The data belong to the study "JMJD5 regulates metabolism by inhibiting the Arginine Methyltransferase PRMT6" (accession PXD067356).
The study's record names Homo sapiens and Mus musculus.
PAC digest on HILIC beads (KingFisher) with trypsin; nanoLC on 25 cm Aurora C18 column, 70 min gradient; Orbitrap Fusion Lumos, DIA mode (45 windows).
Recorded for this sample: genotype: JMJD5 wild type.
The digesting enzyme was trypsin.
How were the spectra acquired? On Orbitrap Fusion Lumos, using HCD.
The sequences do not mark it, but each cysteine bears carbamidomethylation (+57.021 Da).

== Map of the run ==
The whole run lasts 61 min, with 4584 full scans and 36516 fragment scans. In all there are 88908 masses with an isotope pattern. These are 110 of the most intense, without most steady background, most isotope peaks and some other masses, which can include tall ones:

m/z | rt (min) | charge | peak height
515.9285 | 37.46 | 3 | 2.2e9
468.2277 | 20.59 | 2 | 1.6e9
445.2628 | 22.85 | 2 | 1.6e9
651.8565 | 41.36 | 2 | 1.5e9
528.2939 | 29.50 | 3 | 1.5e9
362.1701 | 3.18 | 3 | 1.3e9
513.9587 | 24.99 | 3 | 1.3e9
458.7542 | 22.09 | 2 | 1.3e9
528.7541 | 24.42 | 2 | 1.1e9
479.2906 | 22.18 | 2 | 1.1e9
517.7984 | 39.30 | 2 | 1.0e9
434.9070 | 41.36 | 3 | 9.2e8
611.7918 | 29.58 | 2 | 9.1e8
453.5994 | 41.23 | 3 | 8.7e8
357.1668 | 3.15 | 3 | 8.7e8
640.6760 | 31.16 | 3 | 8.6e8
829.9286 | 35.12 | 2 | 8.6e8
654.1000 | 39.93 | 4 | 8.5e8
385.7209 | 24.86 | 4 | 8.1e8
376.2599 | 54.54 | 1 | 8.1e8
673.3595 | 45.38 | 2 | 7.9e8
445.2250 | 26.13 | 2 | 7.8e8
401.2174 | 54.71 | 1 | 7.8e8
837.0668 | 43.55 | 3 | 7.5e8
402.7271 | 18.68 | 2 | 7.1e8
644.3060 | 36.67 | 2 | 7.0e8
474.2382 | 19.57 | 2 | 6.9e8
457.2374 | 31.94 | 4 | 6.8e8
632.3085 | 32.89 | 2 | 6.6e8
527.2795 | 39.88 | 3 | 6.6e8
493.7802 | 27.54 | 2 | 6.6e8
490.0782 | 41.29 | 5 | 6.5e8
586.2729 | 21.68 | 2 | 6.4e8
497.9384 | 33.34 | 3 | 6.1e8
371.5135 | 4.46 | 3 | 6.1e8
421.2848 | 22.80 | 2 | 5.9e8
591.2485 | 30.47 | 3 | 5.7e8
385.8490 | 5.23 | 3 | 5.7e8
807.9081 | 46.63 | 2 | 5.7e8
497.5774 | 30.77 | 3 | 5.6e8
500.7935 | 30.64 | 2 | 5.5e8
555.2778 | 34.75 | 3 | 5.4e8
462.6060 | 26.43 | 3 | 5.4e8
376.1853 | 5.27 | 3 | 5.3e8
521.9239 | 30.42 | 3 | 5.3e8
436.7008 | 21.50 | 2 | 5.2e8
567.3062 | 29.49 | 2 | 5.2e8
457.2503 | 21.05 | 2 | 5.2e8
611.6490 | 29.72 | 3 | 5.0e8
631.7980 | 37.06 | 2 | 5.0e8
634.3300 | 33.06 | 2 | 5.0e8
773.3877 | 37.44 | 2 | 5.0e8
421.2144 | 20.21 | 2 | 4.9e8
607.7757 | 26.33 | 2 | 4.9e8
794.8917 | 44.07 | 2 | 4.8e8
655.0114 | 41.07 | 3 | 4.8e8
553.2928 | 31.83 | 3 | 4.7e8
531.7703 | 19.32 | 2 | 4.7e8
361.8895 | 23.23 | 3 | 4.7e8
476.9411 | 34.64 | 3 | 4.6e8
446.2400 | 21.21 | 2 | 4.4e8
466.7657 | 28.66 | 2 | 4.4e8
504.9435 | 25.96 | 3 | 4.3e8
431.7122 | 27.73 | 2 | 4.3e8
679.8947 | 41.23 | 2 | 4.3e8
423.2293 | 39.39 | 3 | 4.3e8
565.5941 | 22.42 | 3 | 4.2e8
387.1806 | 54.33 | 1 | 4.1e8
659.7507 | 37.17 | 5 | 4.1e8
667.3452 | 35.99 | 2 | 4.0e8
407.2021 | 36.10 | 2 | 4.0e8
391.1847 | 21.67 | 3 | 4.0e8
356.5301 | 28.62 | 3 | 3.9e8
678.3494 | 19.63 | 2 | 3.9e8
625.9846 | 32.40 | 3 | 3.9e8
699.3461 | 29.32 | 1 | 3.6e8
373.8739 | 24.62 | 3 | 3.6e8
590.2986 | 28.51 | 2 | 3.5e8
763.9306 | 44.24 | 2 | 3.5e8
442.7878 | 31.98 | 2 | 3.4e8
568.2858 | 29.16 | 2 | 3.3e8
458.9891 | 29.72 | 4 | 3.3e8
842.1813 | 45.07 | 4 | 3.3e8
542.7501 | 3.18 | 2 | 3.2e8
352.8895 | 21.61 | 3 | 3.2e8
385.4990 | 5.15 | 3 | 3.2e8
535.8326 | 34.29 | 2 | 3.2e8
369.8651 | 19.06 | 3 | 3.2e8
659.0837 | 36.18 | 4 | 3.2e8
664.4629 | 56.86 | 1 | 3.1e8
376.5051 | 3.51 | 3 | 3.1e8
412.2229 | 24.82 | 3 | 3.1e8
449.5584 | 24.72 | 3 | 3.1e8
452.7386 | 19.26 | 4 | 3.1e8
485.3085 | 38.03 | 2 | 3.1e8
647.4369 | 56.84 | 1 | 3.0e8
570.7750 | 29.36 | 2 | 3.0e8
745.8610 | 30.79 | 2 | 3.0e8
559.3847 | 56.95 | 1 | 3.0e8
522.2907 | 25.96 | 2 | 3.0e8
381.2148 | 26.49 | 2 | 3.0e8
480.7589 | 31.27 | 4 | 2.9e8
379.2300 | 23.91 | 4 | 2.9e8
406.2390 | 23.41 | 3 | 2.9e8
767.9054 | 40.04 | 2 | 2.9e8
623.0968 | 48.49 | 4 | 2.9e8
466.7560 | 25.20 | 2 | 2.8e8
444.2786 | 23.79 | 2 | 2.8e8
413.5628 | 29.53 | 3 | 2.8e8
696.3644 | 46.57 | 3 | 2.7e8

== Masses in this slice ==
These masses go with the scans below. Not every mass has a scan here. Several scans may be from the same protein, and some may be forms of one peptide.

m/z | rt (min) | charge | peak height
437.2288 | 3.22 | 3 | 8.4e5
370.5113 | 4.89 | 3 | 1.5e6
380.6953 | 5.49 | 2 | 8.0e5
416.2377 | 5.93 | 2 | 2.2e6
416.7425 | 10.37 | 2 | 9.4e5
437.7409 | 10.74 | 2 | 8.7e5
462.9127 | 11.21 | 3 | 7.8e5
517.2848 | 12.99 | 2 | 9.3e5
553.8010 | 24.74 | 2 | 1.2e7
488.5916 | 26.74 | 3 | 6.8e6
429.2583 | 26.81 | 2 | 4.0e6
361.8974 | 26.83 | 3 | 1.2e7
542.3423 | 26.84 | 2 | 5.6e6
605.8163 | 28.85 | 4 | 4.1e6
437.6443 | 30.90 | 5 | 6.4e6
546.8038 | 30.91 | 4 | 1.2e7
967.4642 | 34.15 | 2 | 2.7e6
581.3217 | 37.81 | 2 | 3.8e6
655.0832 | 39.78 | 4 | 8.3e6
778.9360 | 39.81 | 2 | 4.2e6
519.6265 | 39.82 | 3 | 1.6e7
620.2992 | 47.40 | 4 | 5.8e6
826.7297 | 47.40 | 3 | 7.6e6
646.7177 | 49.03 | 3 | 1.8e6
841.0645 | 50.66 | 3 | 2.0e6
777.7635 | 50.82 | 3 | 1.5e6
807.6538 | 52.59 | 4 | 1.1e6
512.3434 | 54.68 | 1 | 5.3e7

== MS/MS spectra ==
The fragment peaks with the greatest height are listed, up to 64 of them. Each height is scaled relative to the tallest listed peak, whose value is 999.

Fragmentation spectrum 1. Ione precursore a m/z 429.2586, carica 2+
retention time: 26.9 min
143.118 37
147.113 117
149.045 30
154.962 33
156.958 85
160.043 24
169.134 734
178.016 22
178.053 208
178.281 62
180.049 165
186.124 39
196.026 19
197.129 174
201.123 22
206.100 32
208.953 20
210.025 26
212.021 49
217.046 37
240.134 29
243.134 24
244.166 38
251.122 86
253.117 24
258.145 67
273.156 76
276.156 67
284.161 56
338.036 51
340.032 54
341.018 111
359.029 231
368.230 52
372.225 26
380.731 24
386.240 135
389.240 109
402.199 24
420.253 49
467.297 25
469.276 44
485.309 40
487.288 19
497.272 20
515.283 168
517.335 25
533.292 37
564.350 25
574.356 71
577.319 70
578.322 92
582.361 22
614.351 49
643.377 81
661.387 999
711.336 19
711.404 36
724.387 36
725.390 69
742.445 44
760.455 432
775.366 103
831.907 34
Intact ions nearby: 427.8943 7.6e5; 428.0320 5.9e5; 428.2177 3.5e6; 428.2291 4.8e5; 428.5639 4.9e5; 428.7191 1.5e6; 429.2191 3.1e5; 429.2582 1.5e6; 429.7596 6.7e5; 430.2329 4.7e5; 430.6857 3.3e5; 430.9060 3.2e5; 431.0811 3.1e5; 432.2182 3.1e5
Peak labels: {"y1+ +K": 147.113, "y2+ +E": 276.156, "y3+ +L": 389.240, "y4+ +K": 517.335, "y5+ +G": 574.356, "y6+ +S": 661.387, "y7+ +V": 760.455, "y7++": 380.731, "b2+ +PV": 197.129, "b3+ +S": 284.161, "b5+ +GK": 469.276, "b6+ +L": 582.361, "b7+ +E": 711.404, "y2-H2O+": 258.145, "y6-H2O+": 643.377, "y7-H2O+": 742.445, "b6-H2O+": 564.350, "a2+": 169.134, "prec-H2O++": 420.253, "internal-GK": 186.124, "internal-LE": 243.134, "internal-SGK": 273.156, "internal-VSGK": 372.225, "internal-SGKL": 386.240}
Peptide: PVSGKLEK [0.99]
Protein: Leucine zipper putative tumor suppressor 2 (LZTS2, Q9BRK4)

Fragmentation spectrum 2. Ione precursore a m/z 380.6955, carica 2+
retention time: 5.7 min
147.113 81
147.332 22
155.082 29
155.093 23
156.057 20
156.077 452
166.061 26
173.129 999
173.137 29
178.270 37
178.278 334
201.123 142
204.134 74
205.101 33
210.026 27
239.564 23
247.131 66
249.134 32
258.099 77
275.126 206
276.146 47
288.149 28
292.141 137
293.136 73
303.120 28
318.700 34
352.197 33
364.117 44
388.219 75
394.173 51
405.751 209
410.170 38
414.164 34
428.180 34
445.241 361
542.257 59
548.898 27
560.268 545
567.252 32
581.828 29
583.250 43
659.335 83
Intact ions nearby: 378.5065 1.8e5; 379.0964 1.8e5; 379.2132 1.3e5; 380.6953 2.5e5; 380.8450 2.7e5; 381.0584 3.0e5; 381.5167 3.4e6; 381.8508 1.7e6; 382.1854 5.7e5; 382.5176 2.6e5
Peak labels: {"y1+ +K": 147.113, "y2+ +G": 204.134, "y4+ +PS": 388.219, "y5+ +G": 445.241, "y6+ +D": 560.268, "y7+ +V": 659.335, "b2+ +TV": 201.123, "y6-H2O+": 542.257, "a2+": 173.129, "internal-GP": 155.082}
Peptide: TVDGPSGK [0.99]
Protein: Glyceraldehyde-3-phosphate dehydrogenase (GAPDH, P04406)

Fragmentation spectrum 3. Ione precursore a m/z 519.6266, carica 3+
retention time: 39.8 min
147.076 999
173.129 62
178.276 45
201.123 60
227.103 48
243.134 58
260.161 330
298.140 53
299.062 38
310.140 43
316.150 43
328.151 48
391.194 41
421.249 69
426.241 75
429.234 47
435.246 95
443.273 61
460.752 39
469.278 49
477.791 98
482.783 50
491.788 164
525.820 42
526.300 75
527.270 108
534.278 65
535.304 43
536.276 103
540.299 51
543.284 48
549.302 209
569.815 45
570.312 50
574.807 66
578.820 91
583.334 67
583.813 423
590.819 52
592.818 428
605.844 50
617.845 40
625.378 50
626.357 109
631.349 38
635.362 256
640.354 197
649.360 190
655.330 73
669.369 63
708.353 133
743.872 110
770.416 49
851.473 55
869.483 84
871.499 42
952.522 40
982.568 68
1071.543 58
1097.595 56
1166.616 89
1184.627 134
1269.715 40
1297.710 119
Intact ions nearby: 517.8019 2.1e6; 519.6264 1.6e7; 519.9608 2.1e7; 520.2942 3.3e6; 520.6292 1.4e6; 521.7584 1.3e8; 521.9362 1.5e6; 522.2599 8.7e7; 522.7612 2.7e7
Peak labels: {"y1+ +Q": 147.076, "y2+ +L": 260.161, "b4+": 443.273, "b6+ +PE": 669.369, "b7+ +T": 770.416, "b8+ +V": 869.483, "b8++": 435.246, "b9+ +I": 982.568, "b9++": 491.788, "b10+ +D": 1097.595, "b10++": 549.302, "b11+ +S": 1184.627, "b11++": 592.818, "b12+ +L": 1297.710, "b12++": 649.360, "y2-NH3+": 243.134, "b8-H2O+": 851.473, "b9-H2O++": 482.783, "b10-H2O++": 540.299, "b11-H2O+": 1166.616, "b11-H2O++": 583.813, "b12-H2O++": 640.354, "a12+": 1269.715, "internal-TV-CO": 173.129, "internal-TV": 201.123, "internal-PE": 227.103, "internal-IDS-H2O": 298.140, "internal-PET-H2O": 310.140, "internal-IDS": 316.150, "internal-PET": 328.151, "internal-TVID": 429.234, "internal-PETVID": 655.330}
Peptide: RSAKPETVIDSLLQ [0.99]
Protein: Kinesin-like protein KIF3A (KIF3A, Q9Y496)

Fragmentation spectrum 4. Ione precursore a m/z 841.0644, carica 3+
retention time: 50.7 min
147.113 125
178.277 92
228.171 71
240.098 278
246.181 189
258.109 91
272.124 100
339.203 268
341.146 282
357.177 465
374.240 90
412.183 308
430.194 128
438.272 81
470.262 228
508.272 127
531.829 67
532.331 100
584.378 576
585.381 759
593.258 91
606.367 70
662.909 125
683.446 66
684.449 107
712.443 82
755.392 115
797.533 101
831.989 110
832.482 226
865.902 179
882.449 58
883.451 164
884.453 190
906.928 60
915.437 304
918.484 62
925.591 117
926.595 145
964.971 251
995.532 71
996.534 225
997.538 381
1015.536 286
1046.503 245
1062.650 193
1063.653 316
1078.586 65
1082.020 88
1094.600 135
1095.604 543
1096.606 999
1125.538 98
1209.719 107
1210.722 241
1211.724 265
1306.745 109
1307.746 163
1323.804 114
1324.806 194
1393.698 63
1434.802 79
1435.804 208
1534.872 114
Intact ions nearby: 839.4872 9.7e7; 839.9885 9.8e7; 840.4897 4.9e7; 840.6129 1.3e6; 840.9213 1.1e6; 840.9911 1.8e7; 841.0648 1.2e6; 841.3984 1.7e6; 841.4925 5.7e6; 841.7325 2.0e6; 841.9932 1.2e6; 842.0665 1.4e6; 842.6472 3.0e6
Peak labels: {"y1+ +K": 147.113, "y15++": 865.902, "y16++ +V": 915.437, "y17++ +V": 964.971, "y18++ +Y": 1046.503, "y19++ +A": 1082.020, "y20++ +S": 1125.538, "b2+ +[Carbamyl]-DL": 272.124, "b4+ +SA": 430.194, "b5+ +Y": 593.258, "y16-NH3++": 906.928, "b3-H2O+": 341.146, "b4-H2O+": 412.183}
Peptide: [Carbamyl]-DLSAYVVNNADDMDRIMTLGHK [0.25]
Protein: Kinesin-like protein KIF3A (KIF3A, Q9Y496), if the peptide is right

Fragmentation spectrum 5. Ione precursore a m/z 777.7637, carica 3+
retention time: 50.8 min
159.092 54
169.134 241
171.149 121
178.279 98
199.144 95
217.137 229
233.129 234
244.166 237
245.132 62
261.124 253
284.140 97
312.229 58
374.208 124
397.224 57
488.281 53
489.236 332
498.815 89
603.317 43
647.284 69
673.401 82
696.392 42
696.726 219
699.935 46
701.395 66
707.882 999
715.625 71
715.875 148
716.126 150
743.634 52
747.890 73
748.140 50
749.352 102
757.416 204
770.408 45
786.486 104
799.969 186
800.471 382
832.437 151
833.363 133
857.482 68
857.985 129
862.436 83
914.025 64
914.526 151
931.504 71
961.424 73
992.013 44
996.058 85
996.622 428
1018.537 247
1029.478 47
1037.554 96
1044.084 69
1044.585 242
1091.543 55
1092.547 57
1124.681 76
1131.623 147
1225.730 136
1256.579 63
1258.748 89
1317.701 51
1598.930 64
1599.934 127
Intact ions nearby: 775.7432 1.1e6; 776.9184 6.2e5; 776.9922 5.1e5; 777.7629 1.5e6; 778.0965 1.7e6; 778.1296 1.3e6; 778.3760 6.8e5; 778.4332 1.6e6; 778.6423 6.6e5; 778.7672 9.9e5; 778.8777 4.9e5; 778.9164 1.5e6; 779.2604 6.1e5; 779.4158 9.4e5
Peak labels: {"y5+": 673.401, "y6+ +I": 786.486, "y8+ +PI": 996.622, "y8++": 498.815, "y9+ +Q": 1124.681, "y10+ +T": 1225.730, "y13+ +PYI": 1598.930, "y13++": 799.969, "y14++ +D": 857.482, "y15++ +L": 914.025, "y17++ +PY": 1044.084, "y17+++": 696.392, "b2+ +LM": 245.132, "a2+": 217.137, "y14++ M+1": 857.985}
Peptide: LMPYLDPYITQPIIQIERK [0.99]
Protein: Phosphoinositide 3-kinase regulatory subunit 4 (PIK3R4, Q99570)

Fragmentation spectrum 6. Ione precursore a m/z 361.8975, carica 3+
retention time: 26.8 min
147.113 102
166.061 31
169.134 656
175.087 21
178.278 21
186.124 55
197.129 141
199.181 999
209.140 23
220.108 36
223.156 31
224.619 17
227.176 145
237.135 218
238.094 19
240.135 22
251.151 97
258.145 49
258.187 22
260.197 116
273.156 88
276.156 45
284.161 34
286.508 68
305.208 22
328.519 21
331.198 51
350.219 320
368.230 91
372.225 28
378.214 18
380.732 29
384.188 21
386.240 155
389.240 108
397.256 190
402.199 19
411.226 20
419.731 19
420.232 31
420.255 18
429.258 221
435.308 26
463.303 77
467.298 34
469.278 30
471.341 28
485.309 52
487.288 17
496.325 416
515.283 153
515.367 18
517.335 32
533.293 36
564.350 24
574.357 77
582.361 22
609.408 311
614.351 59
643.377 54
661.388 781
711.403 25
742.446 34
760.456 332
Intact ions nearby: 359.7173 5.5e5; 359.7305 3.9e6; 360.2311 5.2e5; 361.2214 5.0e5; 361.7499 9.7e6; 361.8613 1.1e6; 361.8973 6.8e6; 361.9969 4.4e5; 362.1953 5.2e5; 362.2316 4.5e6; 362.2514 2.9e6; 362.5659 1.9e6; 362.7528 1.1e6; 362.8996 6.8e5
Compared with scan 1, this peptide measures about 226.17 Da heavier. The two peak together, so the shorter may have broken off the longer in the ion source. Recurring here: that scan's y1+, y2+, y3+, y4+, y5+, y6+, y7+ and y7++.
Peak labels: {"y1+ +K": 147.113, "y2+ +E": 276.156, "y3+ +L": 389.240, "y4+ +K": 517.335, "y5+ +G": 574.357, "y6+ +S": 661.388, "y6++": 331.198, "y7+ +V": 760.456, "y7++": 380.732, "y8++ +P": 429.258, "y8+++": 286.508, "b2+ +LI": 227.176, "y2-H2O+": 258.145, "y6-H2O+": 643.377, "y7-H2O+": 742.446, "y8-H2O++": 420.255, "a2+": 199.181, "internal-PV-CO": 169.134, "internal-GK": 186.124, "internal-PV": 197.129, "internal-SGK": 273.156, "internal-PVS": 284.161, "internal-VSGK": 372.225, "internal-SGKL": 386.240, "internal-PVSGK": 469.278, "internal-PVSGKL": 582.361}
Peptide: LIPVSGKLEK [0.99]
Protein: Leucine zipper putative tumor suppressor 2 (LZTS2, Q9BRK4)

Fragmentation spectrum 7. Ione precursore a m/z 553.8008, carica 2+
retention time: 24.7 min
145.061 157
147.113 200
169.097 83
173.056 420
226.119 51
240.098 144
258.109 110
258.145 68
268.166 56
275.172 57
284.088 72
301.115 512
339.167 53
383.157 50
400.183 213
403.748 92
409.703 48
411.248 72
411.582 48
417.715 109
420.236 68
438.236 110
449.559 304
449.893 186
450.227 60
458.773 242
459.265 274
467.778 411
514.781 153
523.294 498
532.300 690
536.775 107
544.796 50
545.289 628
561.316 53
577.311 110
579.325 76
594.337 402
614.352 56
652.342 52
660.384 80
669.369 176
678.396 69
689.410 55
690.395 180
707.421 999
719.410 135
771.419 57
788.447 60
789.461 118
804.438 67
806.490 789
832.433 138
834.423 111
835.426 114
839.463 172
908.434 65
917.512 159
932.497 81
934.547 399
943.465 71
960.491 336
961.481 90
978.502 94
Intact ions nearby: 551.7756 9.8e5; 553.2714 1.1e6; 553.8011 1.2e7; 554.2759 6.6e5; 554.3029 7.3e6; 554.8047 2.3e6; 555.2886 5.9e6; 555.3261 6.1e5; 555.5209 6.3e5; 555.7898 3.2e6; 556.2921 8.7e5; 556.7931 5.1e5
Peak labels: {"y1+ +K": 147.113, "y2+ +Q": 275.172, "y3+ +Y": 438.236, "y4+ +R": 594.337, "y5+ +I": 707.421, "y6+ +V": 806.490, "y6++": 403.748, "y7+ +Q": 934.547, "y7++": 467.778, "b1+ +[Carbamyl]-E": 173.056, "b2+ +Q": 301.115, "b3+ +V": 400.183, "b5+ +IR": 669.369, "b6+ +Y": 832.433, "b7+ +Q": 960.491, "y2-NH3+": 258.145, "y4-NH3+": 577.311, "y5-NH3+": 690.395, "y6-NH3+": 789.461, "y7-NH3++": 459.265, "b2-NH3+": 284.088, "b3-NH3+": 383.157, "b5-NH3+": 652.342, "b7-NH3+": 943.465, "a1+": 145.061, "a6+": 804.438, "a7+": 932.497, "prec-H2O++": 544.796, "prec-NH3++": 545.289, "internal-IRYQ": 561.316}
Peptide: [Carbamyl]-EQVIRYQK [0.90]
Protein: Leucine zipper putative tumor suppressor 2 (LZTS2, Q9BRK4)

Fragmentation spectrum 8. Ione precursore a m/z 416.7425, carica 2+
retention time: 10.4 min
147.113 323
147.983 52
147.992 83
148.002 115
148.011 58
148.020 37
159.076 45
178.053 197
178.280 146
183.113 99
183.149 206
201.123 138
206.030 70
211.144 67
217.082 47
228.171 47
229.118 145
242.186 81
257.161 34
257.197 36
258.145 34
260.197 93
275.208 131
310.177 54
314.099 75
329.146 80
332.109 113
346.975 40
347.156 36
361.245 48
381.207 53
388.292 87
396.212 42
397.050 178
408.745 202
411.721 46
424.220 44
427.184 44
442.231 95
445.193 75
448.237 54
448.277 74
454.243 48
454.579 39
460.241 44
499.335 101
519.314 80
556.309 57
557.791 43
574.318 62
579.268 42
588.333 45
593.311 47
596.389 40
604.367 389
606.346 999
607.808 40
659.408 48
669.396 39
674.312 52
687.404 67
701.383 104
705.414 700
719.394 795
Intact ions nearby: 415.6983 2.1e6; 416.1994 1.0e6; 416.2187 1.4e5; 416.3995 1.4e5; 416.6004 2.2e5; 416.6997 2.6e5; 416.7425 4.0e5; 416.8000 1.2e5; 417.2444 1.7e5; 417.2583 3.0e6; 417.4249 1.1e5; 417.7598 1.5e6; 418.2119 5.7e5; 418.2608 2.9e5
Peak labels: {"y1+ +K": 147.113, "y2+ +K": 275.208, "y3+ +I": 388.292, "y5+ +SE": 604.367, "y6+ +D": 719.394, "b2+ +ID": 229.118, "b4+ +SE": 445.193, "y2-H2O+": 257.197, "y6-H2O+": 701.383, "b4-H2O+": 427.184, "a2+": 201.123, "internal-DSE-H2O": 314.099, "internal-DSE": 332.109}
Peptide: IDSEIKK [0.90]
Protein: Zinc finger CCCH domain-containing protein 11A (ZC3H11A, O75152) (or a close relative)
Probably mixed in: KVSASTLK, 2+, precursor 417.26. Ions: b2+ 228.171, y2+ 260.197, y3+ 361.245, y4+ 448.277, y5+ 519.314, b6+ 574.318, y6+ 606.346, b7+ 687.404, y7+ 705.414

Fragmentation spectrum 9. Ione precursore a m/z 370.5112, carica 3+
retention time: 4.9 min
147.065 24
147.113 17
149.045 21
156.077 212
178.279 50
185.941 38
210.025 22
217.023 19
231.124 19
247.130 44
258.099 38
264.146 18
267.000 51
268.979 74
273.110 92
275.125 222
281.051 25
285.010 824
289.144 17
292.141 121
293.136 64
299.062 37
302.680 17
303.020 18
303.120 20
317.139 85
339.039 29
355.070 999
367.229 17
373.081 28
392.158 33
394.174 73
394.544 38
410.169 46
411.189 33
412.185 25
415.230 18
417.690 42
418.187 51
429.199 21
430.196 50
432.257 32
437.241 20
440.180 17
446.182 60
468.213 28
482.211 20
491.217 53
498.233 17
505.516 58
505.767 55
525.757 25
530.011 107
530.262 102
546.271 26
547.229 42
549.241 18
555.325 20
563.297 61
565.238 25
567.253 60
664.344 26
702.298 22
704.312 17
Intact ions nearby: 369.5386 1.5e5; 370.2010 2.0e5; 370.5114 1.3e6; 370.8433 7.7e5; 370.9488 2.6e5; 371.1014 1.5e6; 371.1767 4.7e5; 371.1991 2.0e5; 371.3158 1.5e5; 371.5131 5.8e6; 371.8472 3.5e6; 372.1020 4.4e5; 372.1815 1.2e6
Peak labels: {"y1+ +K": 147.113, "y3+ +RE": 432.257, "y4+ +M": 563.297, "y5+ +T": 664.344, "b2+ +RC": 317.139, "b3+ +E": 446.182, "b4+ +T": 547.229, "b6++ +MR": 417.690, "b7++ +E": 482.211, "y3-NH3+": 415.230, "y4-NH3+": 546.271, "a2+": 289.144, "a3+": 418.187}
Peptide: RCETMREK [0.90]
Protein: Zinc finger CCCH domain-containing protein 11A (ZC3H11A, O75152)

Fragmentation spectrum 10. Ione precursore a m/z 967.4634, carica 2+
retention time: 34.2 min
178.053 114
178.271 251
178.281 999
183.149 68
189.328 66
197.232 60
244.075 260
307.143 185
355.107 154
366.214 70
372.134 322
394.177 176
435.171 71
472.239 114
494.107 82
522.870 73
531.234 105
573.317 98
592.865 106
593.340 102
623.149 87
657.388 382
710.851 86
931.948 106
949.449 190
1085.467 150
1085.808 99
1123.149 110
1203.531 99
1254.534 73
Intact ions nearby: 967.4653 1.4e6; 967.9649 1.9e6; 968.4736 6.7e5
Peak labels: no ion series assigned
Peptide: no reliable match

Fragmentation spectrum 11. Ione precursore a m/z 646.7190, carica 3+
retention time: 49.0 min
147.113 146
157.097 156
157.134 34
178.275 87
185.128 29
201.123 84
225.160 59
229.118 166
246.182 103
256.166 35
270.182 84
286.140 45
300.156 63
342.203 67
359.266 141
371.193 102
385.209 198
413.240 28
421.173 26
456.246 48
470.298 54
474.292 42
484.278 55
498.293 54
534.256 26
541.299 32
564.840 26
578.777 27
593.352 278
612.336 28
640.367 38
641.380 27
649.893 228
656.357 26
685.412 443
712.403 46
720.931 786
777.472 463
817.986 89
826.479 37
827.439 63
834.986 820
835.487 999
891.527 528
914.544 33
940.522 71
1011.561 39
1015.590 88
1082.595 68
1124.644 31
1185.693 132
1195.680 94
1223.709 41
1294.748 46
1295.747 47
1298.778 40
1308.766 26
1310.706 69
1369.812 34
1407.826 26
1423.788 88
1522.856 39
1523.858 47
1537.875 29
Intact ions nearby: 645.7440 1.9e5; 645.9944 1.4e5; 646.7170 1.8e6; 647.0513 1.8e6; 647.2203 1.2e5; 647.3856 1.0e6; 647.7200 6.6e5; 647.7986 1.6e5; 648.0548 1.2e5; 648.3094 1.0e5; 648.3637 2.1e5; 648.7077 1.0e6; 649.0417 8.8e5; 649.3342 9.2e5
Peak labels: {"y1+ +K": 147.113, "y2+ +V": 246.182, "y3+ +L": 359.266, "y4+ +D": 474.292, "y8+": 914.544, "y9+ +T": 1015.590, "y10++ +I": 564.840, "y11+ +G": 1185.693, "y11++": 593.352, "y12+ +L": 1298.778, "y12++": 649.893, "y13+ +A": 1369.812, "y13++": 685.412, "y14++ +A": 720.931, "y15++ +L": 777.472, "y16++ +D": 834.986, "y17++ +I": 891.527, "b2+ +GV": 157.097, "b3+ +I": 270.182, "b4+ +D": 385.209, "b5+ +L": 498.293, "b7+ +AA": 640.367, "y12-NH3++": 641.380, "y16-NH3++": 826.479, "a5+": 470.298, "internal-LA-CO": 157.134, "internal-LA": 185.128, "internal-ID-CO": 201.123, "internal-ID": 229.118, "internal-LAA": 256.166, "internal-DLA": 300.156, "internal-IDL": 342.203, "internal-DLAA": 371.193, "internal-IDLA": 413.240, "internal-QVDL": 456.246, "y16++ M+1": 835.487}
Peptide: GVIDLAALGITGRQVDLVK [0.99]
Protein: Phosphoinositide 3-kinase regulatory subunit 4 (PIK3R4, Q99570)

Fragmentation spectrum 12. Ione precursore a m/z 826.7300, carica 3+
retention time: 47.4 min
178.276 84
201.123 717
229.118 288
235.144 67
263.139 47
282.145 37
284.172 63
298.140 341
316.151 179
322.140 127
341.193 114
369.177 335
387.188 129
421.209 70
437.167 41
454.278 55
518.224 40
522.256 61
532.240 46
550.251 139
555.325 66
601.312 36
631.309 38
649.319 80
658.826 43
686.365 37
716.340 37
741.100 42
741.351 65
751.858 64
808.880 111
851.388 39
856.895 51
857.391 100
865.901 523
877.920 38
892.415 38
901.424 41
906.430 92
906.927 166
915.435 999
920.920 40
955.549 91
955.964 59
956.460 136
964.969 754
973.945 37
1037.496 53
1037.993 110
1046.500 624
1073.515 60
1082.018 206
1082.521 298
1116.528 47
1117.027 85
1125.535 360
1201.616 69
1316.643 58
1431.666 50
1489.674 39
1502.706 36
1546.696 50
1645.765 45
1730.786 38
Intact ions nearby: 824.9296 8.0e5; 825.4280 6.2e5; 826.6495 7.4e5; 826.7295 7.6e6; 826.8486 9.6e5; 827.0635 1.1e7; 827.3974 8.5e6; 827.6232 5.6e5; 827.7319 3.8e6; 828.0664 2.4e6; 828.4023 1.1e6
Peak labels: {"y2+ +HK": 284.172, "y3+ +G": 341.193, "y4+ +L": 454.278, "y5+ +T": 555.325, "y6+ +M": 686.365, "y8+ +RI": 955.549, "y10+ +MD": 1201.616, "y10++": 601.312, "y11+ +D": 1316.643, "y11++": 658.826, "y12+ +D": 1431.666, "y12++": 716.340, "y13+ +A": 1502.706, "y13++": 751.858, "y14++ +N": 808.880, "y15+ +N": 1730.786, "y15++": 865.901, "y16++ +V": 915.435, "y17++ +V": 964.969, "y18++ +Y": 1046.500, "y19++ +A": 1082.018, "y20++ +S": 1125.535, "b2+ +DL": 229.118, "b3+ +S": 316.151, "b4+ +A": 387.188, "b5+ +Y": 550.251, "b6+ +V": 649.319, "y15-H2O++": 856.895, "y15-NH3++": 857.391, "y16-H2O++": 906.430, "y16-NH3++": 906.927, "y17-H2O++": 955.964, "y17-NH3++": 956.460, "y18-H2O++": 1037.496, "y18-NH3++": 1037.993, "y19-NH3++": 1073.515, "y20-H2O++": 1116.528, "y20-NH3++": 1117.027, "b3-H2O+": 298.140, "b4-H2O+": 369.177, "b5-H2O+": 532.240, "b6-H2O+": 631.309, "a2+": 201.123, "a5+": 522.256, "internal-YV-CO": 235.144, "internal-YV": 263.139, "internal-SAY": 322.140, "internal-SAYV": 421.209, "y19++ M+1": 1082.521}
Peptide: DLSAYVVNNADDMDRIMTLGHK [0.99]
Protein: Kinesin-like protein KIF3A (KIF3A, Q9Y496)

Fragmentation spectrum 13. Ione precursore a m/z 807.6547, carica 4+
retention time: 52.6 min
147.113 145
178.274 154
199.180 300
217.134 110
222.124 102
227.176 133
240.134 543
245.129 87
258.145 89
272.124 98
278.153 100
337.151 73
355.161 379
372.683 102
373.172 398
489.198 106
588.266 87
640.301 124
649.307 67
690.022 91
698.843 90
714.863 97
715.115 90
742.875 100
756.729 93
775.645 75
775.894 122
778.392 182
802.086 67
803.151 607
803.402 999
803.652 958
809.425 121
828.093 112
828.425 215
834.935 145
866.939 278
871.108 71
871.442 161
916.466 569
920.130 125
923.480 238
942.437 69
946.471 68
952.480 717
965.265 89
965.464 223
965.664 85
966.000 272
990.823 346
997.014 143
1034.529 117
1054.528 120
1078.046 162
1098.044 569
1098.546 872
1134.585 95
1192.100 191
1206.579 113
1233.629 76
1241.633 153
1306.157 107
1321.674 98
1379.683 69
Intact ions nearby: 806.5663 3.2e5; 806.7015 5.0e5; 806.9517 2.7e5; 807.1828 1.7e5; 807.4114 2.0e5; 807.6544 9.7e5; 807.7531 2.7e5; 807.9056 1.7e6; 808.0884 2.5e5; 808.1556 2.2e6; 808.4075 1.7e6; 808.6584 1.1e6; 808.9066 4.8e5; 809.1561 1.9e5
Peak labels: {"y1+ +K": 147.113, "y2+ +M": 278.153, "y11+": 1321.674, "y12++ +Y": 742.875, "y13++ +A": 778.392, "y14++ +L": 834.935, "y15++ +Y": 916.466, "y16++ +V": 966.000, "y17++ +H": 1034.529, "y17+++": 690.022, "y18++ +S": 1078.046, "y19++ +L": 1134.585, "y19+++": 756.729, "y20++ +D": 1192.100, "y21++ +V": 1241.633, "y21+++": 828.093, "y22++ +E": 1306.157, "y22+++": 871.108, "y23++ +F": 1379.683, "y23+++": 920.130, "y24+++ +P": 952.480, "y25+++ +D": 990.823, "b2+ +EK": 258.145, "b3+ +D": 373.172, "b11++": 649.307, "b12++ +V": 698.843, "b2-H2O+": 240.134, "b3-H2O+": 355.161, "b11-H2O++": 640.301, "prec-H2O++++": 803.151, "prec-NH3++++": 803.402, "internal-PF-CO": 217.134, "internal-PF": 245.129, "internal-DPFE": 489.198, "internal-PFEVD": 588.266, "prec-NH3++++ M+1": 803.652, "y21+++ M+1": 828.425, "y22+++ M+1": 871.442}
Peptide: EKDPFEVDLSHVYLAYTEESLRQSLMK [0.99]
Protein: Kinesin-like protein KIF3A (KIF3A, Q9Y496)

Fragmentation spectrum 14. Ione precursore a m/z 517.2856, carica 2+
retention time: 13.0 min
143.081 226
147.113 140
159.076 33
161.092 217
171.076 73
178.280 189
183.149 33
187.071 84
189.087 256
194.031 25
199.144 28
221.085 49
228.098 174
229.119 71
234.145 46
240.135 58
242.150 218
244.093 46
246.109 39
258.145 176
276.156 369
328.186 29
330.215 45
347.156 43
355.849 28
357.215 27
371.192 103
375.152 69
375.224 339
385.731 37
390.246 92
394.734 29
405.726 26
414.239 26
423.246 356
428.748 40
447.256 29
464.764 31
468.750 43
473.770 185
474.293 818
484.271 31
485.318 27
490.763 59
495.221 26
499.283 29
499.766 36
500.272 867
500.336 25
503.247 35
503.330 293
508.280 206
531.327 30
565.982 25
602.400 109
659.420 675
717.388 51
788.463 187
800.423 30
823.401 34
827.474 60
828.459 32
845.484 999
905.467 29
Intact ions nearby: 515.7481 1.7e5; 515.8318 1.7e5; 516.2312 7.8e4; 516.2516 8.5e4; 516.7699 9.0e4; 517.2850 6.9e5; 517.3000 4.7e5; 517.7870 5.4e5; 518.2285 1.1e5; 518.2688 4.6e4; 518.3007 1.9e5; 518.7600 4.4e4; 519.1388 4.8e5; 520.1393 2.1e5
Peak labels: {"y1+ +K": 147.113, "y2+ +S": 234.145, "y3+ +R": 390.246, "y4+ +I": 503.330, "y5+ +V": 602.400, "y6+ +G": 659.420, "y6++": 330.215, "y7+ +E": 788.463, "y7++": 394.734, "y8+ +G": 845.484, "y8++": 423.246, "y9++ +T": 473.770, "b2+ +ST": 189.087, "b3+ +G": 246.109, "b4+ +E": 375.152, "b8+": 800.423, "y4-H2O+": 485.318, "y7-H2O++": 385.731, "y8-H2O+": 827.474, "y8-NH3+": 828.459, "y8-H2O++": 414.239, "y9-H2O++": 464.764, "b2-H2O+": 171.076, "b3-H2O+": 228.098, "a2+": 161.092, "a4+": 347.156, "prec-H2O++": 508.280, "internal-TG": 159.076, "internal-GE": 187.071, "internal-GEG": 244.093}
Peptide: STGEGVIRSK [0.99]
Protein: Calsyntenin-1 (CLSTN1, O94985)

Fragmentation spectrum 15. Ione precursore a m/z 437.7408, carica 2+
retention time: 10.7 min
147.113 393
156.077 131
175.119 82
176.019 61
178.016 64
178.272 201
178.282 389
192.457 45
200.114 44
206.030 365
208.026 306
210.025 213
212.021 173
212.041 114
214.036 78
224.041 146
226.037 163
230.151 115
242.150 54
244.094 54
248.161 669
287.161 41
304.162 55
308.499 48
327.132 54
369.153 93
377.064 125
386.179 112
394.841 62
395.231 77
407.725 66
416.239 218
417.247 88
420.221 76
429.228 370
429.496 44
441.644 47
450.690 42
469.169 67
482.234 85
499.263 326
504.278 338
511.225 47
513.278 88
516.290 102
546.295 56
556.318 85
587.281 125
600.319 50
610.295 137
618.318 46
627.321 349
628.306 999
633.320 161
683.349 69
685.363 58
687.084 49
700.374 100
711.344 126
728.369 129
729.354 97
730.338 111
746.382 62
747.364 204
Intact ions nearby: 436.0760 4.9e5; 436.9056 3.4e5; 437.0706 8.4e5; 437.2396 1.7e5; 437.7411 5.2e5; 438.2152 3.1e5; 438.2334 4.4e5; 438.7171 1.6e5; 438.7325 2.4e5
Peak labels: {"y1+ +K": 147.113, "y2+ +T": 248.161, "b1+ +[Carbamyl]-R": 200.114, "b3+ +GE": 386.179, "b4+ +L": 499.263, "b5+ +Q": 627.321, "b6+ +T": 728.369, "y2-H2O+": 230.151, "b3-NH3+": 369.153, "b4-NH3+": 482.234, "b5-NH3+": 610.295, "b6-NH3+": 711.344, "a6+": 700.374, "prec-NH3++": 429.228}
Peptide: [Carbamyl]-RGELQTK [0.85]
Protein: Zinc finger CCCH domain-containing protein 11A (ZC3H11A, O75152)

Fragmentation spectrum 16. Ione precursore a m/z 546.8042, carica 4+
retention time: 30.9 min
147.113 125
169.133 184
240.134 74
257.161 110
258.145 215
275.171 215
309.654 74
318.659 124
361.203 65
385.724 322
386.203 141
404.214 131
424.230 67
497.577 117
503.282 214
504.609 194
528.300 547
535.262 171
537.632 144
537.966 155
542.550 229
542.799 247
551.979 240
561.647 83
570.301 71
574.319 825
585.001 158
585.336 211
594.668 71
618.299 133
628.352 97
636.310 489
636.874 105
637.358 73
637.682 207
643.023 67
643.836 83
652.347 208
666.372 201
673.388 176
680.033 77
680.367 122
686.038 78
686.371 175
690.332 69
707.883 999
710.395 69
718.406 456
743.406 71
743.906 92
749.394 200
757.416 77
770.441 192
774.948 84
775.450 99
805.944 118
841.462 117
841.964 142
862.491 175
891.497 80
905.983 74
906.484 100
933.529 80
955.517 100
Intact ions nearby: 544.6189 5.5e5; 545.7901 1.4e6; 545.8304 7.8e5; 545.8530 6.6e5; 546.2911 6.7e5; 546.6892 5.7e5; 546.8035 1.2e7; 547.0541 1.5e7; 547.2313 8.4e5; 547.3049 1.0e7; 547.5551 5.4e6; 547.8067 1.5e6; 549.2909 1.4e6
Peak labels: {"y1+ +K": 147.113, "y2+ +Q": 275.171, "y3+ +E": 404.214, "y4+ +V": 503.282, "y5+ +A": 574.319, "y6+ +V": 673.388, "y7+ +P": 770.441, "y7++": 385.724, "y11++": 636.874, "y12++ +Y": 718.406, "y13++ +L": 774.948, "b4+": 535.262, "b5+ +T": 636.310, "b5++": 318.659, "b6+ +L": 749.394, "b9++ +YAR": 570.301, "b10++ +F": 643.836, "b11++ +K": 707.883, "b12+++ +P": 504.609, "b13++ +V": 805.944, "b13+++": 537.632, "b14++ +A": 841.462, "b16++ +VE": 955.517, "b17+++ +Q": 680.033, "y2-H2O+": 257.161, "y2-NH3+": 258.145, "y3-H2O+": 386.203, "b5-H2O+": 618.299, "b5-H2O++": 309.654, "prec-NH3++++": 542.550, "b13+++ M+1": 537.966, "prec-NH3++++ M+1": 542.799, "b17+++ M+1": 680.367, "y13++ M+1": 775.450, "b14++ M+1": 841.964}
Peptide: SRYQTLYARFKPVAVEQK [0.99]
Protein: Spindle and kinetochore-associated protein 2 (SKA2, Q8WVK7)

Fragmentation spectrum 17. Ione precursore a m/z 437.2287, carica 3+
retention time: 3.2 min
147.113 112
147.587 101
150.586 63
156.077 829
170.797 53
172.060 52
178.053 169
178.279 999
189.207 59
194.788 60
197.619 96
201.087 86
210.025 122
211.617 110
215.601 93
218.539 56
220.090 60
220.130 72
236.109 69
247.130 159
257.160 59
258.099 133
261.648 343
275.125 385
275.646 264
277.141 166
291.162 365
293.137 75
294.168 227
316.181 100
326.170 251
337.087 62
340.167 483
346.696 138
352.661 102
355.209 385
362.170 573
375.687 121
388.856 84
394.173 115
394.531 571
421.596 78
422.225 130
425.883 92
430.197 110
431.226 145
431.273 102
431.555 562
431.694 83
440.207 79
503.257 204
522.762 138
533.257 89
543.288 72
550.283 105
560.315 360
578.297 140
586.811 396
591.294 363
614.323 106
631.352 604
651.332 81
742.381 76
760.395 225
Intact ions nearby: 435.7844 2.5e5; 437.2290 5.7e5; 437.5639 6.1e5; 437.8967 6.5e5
Peak labels: {"y1+ +K": 147.113, "y3+ +RQ": 431.273, "y4+ +E": 560.315, "y5+ +A": 631.352, "y5++": 316.181, "y6+ +E": 760.395, "y9++ +RQQ": 586.811, "b2+ +HR": 294.168, "b2++": 147.587, "b3+ +Q": 422.225, "b3++": 211.617, "b4+ +Q": 550.283, "b4++": 275.646, "b5++ +E": 340.167, "b6++ +A": 375.687, "b7++ +E": 440.207, "y2-H2O+": 257.160, "y4-NH3+": 543.288, "y5-NH3+": 614.323, "y6-H2O+": 742.381, "y9-NH3++": 578.297, "b2-NH3+": 277.141, "b4-NH3+": 533.257, "b7-NH3++": 431.694, "prec-H2O+++": 431.226, "prec-NH3+++": 431.555}
Peptide: HRQQEAERQK [0.99]
Protein: Zinc finger CCCH domain-containing protein 11A (ZC3H11A, O75152) (or a close relative)

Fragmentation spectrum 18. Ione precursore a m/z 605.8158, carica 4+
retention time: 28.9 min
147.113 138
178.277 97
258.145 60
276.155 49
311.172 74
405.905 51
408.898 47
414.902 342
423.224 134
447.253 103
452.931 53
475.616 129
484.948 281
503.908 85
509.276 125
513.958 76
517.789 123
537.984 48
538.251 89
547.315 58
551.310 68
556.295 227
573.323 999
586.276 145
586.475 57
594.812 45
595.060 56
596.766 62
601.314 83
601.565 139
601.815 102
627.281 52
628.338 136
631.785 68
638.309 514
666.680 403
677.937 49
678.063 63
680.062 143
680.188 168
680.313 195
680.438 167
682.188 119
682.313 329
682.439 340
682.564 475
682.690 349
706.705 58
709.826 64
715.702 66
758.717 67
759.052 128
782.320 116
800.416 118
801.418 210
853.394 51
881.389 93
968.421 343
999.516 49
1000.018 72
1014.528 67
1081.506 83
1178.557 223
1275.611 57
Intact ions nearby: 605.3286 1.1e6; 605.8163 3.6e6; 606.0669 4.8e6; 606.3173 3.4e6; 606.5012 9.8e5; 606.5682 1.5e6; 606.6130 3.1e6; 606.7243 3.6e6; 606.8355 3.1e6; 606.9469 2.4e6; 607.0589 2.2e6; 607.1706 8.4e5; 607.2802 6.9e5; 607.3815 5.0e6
Peak labels: {"y1+ +K": 147.113, "y2+ +E": 276.155, "y3+ +F": 423.224, "y4+ +D": 538.251, "y6+ +ED": 782.320, "y7+ +V": 881.389, "y8+ +S": 968.421, "y9+ +L": 1081.506, "y10+ +P": 1178.557, "y11+ +P": 1275.611, "y11++": 638.309, "b10++": 509.276, "b11++ +K": 573.323, "b12+++ +P": 414.902, "b13+++ +P": 447.253, "b14+++ +L": 484.948, "b15+++ +S": 513.958, "b18+++ +VED": 628.338, "b19++ +D": 999.516, "b19+++": 666.680, "b20+++ +F": 715.702, "b21+++ +E": 758.717, "y2-H2O+": 258.145, "prec-H2O++++": 601.314, "prec-NH3++++": 601.565, "prec-NH3++++ M+1": 601.815, "b21+++ M+1": 759.052, "b19++ M+1": 1000.018}
Peptide: TRRLSSASTGKPPLSVEDDFEK [0.99]
Protein: Zinc finger CCCH domain-containing protein 11A (ZC3H11A, O75152) (or a close relative)

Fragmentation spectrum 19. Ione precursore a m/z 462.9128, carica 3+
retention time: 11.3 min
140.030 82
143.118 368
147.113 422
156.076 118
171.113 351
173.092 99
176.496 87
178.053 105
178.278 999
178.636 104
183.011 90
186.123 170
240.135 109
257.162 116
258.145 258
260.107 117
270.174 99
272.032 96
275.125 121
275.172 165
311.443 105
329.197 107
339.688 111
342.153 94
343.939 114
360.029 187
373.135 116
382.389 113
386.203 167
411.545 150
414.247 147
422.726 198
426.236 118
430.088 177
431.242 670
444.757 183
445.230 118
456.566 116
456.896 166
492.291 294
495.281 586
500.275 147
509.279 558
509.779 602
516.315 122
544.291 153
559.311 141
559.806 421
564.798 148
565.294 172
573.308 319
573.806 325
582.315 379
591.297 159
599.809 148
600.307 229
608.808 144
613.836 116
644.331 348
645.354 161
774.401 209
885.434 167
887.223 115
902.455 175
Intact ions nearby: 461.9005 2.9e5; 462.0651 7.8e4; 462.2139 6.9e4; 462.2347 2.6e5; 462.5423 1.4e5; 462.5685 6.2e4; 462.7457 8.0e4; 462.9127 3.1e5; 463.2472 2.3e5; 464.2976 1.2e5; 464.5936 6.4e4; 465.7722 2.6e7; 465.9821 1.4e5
Peak labels: {"y1+ +K": 147.113, "y2+ +Q": 275.172, "y4+ +IQ": 516.315, "y5+ +E": 645.354, "y6+ +E": 774.401, "y7+ +Q": 902.455, "y9++ +GK": 544.291, "y10++ +E": 608.808, "y11++ +A": 644.331, "b2+ +VA": 171.113, "y2-H2O+": 257.162, "y2-NH3+": 258.145, "y3-NH3+": 386.203, "y7-NH3+": 885.434, "y10-H2O++": 599.809, "a2+": 143.118}
Peptide: VAEGKQEEIQQK [0.99]
Protein: Sarcolemmal membrane-associated protein (SLMAP, Q14BN4)

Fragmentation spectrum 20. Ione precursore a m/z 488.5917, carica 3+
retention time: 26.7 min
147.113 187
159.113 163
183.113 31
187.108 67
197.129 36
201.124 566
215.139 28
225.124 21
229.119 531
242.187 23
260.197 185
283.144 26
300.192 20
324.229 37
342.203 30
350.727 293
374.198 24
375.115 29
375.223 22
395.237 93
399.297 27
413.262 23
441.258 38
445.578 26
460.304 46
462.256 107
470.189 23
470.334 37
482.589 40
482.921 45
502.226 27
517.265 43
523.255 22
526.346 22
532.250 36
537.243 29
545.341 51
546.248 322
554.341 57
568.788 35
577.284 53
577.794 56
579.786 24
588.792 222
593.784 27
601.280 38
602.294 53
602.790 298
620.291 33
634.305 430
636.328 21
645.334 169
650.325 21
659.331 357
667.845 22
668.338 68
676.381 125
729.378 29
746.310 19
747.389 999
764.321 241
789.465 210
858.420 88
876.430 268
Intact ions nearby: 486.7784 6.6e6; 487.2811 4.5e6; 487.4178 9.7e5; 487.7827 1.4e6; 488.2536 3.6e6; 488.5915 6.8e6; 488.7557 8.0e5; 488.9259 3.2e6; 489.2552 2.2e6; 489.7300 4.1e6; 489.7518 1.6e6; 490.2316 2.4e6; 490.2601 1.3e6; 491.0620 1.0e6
Peak labels: {"y1+ +K": 147.113, "y2+ +L": 260.197, "y6++": 350.727, "y11+++": 445.578, "b4+": 502.226, "b6+ +FD": 764.321, "b9++ +GRN": 546.248, "b10++ +I": 602.790, "b11++ +L": 659.331, "y2-H2O+": 242.187, "b6-H2O+": 746.310, "b9-H2O++": 537.243, "b10-H2O++": 593.784, "b11-H2O++": 650.325, "prec-H2O+++": 482.589, "prec-NH3+++": 482.921, "internal-GRNI": 441.258}
Peptide: ERESFDGRNILK [0.90]
Protein: Isoform 2 of Activating signal cointegrator 1 complex subunit 1 (ASCC1, Q8N9N2-2) (or a close relative)

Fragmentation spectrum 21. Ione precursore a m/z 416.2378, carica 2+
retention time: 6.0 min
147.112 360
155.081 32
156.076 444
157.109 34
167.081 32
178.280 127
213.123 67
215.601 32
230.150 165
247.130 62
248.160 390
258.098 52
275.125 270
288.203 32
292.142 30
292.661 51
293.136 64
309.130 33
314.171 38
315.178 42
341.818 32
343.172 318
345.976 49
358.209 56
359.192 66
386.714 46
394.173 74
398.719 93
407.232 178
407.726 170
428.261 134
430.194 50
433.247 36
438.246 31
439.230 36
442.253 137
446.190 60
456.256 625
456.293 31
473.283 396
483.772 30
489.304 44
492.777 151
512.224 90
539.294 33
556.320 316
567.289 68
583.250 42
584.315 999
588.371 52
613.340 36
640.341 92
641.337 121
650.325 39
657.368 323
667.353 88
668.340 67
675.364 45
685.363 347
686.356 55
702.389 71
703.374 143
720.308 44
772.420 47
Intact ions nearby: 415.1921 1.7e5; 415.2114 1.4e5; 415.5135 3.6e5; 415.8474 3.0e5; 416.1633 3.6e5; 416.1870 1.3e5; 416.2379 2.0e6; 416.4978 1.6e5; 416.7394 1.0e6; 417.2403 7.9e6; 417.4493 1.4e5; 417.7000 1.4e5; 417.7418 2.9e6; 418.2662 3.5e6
Compared with scan 15, the neutral mass is about 43.01 Da lighter. Recurring here: scan 15's y1+ and y2+. Moved by the same mass: that scan's b3+ to 343.172, b4+ to 456.256, b5+ to 584.315, b6+ to 685.363.
Peak labels: {"y1+ +K": 147.112, "y2+ +T": 248.160, "y4+ +LQ": 489.304, "y6+ +GE": 675.364, "b3+ +RGE": 343.172, "b4+ +L": 456.256, "b5+ +Q": 584.315, "b5++": 292.661, "b6+ +T": 685.363, "y2-H2O+": 230.150, "y3-H2O+": 358.209, "y3-NH3+": 359.192, "b4-H2O+": 438.246, "b4-NH3+": 439.230, "b5-NH3+": 567.289, "b6-H2O+": 667.353, "b6-NH3+": 668.340, "a3+": 315.178, "a4+": 428.261, "a5+": 556.320, "a6+": 657.368, "prec-H2O++": 407.232, "prec-NH3++": 407.726}
Peptide: RGELQTK [0.99]
Protein: Zinc finger CCCH domain-containing protein 11A (ZC3H11A, O75152)

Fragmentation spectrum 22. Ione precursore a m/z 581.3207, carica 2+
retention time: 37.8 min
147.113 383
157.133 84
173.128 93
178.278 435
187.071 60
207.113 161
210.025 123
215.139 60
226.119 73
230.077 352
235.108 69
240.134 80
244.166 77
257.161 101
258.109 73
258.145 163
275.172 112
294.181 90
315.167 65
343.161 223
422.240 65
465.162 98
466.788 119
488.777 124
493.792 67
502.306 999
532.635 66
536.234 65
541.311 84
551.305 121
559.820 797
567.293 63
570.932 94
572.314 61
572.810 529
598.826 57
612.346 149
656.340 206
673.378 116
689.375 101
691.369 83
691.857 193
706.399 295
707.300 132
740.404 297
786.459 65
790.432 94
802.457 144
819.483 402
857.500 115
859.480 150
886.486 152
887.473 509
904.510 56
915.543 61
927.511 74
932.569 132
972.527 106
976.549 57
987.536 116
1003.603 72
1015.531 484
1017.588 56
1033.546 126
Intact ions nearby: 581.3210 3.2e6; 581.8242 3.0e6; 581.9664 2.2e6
Peak labels: {"y1+ +K": 147.113, "y2+ +Q": 275.172, "y3+ +F": 422.240, "y5+ +RQ": 706.399, "y6+ +L": 819.483, "y7+ +L": 932.569, "y7++": 466.788, "y8+ +A": 1003.603, "y8++": 502.306, "b2+ +[Carbamyl]-DA": 230.077, "b3+ +L": 343.161, "b5+ +LR": 612.346, "b6+ +Q": 740.404, "b7+ +F": 887.473, "b8+ +Q": 1015.531, "y2-H2O+": 257.161, "y2-NH3+": 258.145, "y5-NH3+": 689.375, "y6-NH3+": 802.457, "y7-NH3+": 915.543, "y8-NH3++": 493.792, "a3+": 315.167, "a7+": 859.480, "a8+": 987.536, "prec-H2O++": 572.314, "prec-NH3++": 572.810}
Peptide: [Carbamyl]-DALLRQFQK [0.90]
Protein: Kinesin-like protein KIF3A (KIF3A, Q9Y496)

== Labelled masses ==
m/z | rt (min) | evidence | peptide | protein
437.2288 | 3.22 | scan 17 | HRQQEAERQK | ZC3H11A (or a close relative)
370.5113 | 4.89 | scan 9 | RCETMREK | ZC3H11A
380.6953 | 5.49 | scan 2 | TVDGPSGK | GAPDH
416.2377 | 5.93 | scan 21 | RGELQTK | ZC3H11A
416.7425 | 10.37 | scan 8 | IDSEIKK | ZC3H11A (or a close relative)
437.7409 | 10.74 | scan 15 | [Carbamyl]-RGELQTK | ZC3H11A
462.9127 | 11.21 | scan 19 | VAEGKQEEIQQK | SLMAP
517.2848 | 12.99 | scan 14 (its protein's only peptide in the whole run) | STGEGVIRSK | CLSTN1 (rests on one peptide)
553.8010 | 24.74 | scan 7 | [Carbamyl]-EQVIRYQK | LZTS2
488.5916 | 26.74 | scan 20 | ERESFDGRNILK | ASCC1 (or a close relative)
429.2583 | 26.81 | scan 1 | PVSGKLEK | LZTS2
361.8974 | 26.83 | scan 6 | LIPVSGKLEK | LZTS2
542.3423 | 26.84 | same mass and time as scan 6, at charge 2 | LIPVSGKLEK | LZTS2
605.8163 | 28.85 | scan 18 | TRRLSSASTGKPPLSVEDDFEK | ZC3H11A (or a close relative)
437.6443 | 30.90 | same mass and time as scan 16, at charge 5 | SRYQTLYARFKPVAVEQK | SKA2
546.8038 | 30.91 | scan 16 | SRYQTLYARFKPVAVEQK | SKA2
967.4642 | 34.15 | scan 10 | unknown | -
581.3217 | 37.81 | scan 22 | [Carbamyl]-DALLRQFQK | KIF3A
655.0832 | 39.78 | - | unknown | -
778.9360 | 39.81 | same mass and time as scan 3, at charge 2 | RSAKPETVIDSLLQ | KIF3A
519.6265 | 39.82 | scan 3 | RSAKPETVIDSLLQ | KIF3A
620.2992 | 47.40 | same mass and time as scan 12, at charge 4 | DLSAYVVNNADDMDRIMTLGHK | KIF3A
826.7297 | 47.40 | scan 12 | DLSAYVVNNADDMDRIMTLGHK | KIF3A
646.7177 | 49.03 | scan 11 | GVIDLAALGITGRQVDLVK | PIK3R4
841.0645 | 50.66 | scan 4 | [Carbamyl]-DLSAYVVNNADDMDRIMTLGHK (only a guess) | KIF3A, if the peptide is right
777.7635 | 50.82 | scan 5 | LMPYLDPYITQPIIQIERK | PIK3R4
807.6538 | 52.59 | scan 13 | EKDPFEVDLSHVYLAYTEESLRQSLMK | KIF3A
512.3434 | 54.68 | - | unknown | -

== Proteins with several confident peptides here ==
- Scans 1, 6 and 7: 3 peptides of Leucine zipper putative tumor suppressor 2 (LZTS2, Q9BRK4). These scans cover residues 127-136 and 608-615 of its 669 residues.
- Scans 3, 12, 13 and 22: 4 peptides of Kinesin-like protein KIF3A (KIF3A, Q9Y496). These scans cover residues 183-204, 357-365, 640-666 and 686-699 of its 699 residues. Scan 4 may belong here too.
- Scans 5 and 11: 2 peptides of Phosphoinositide 3-kinase regulatory subunit 4 (PIK3R4, Q99570). These scans cover residues 695-713 and 817-835 of its 1358 residues.
- Scans 8, 9, 15, 17, 18 and 21: 5 peptides of Zinc finger CCCH domain-containing protein 11A (ZC3H11A, O75152). These scans cover residues 373-379, 415-424, 436-442, 558-565 and 754-775 of its 810 residues. 3 of the peptides could also come from a close relative.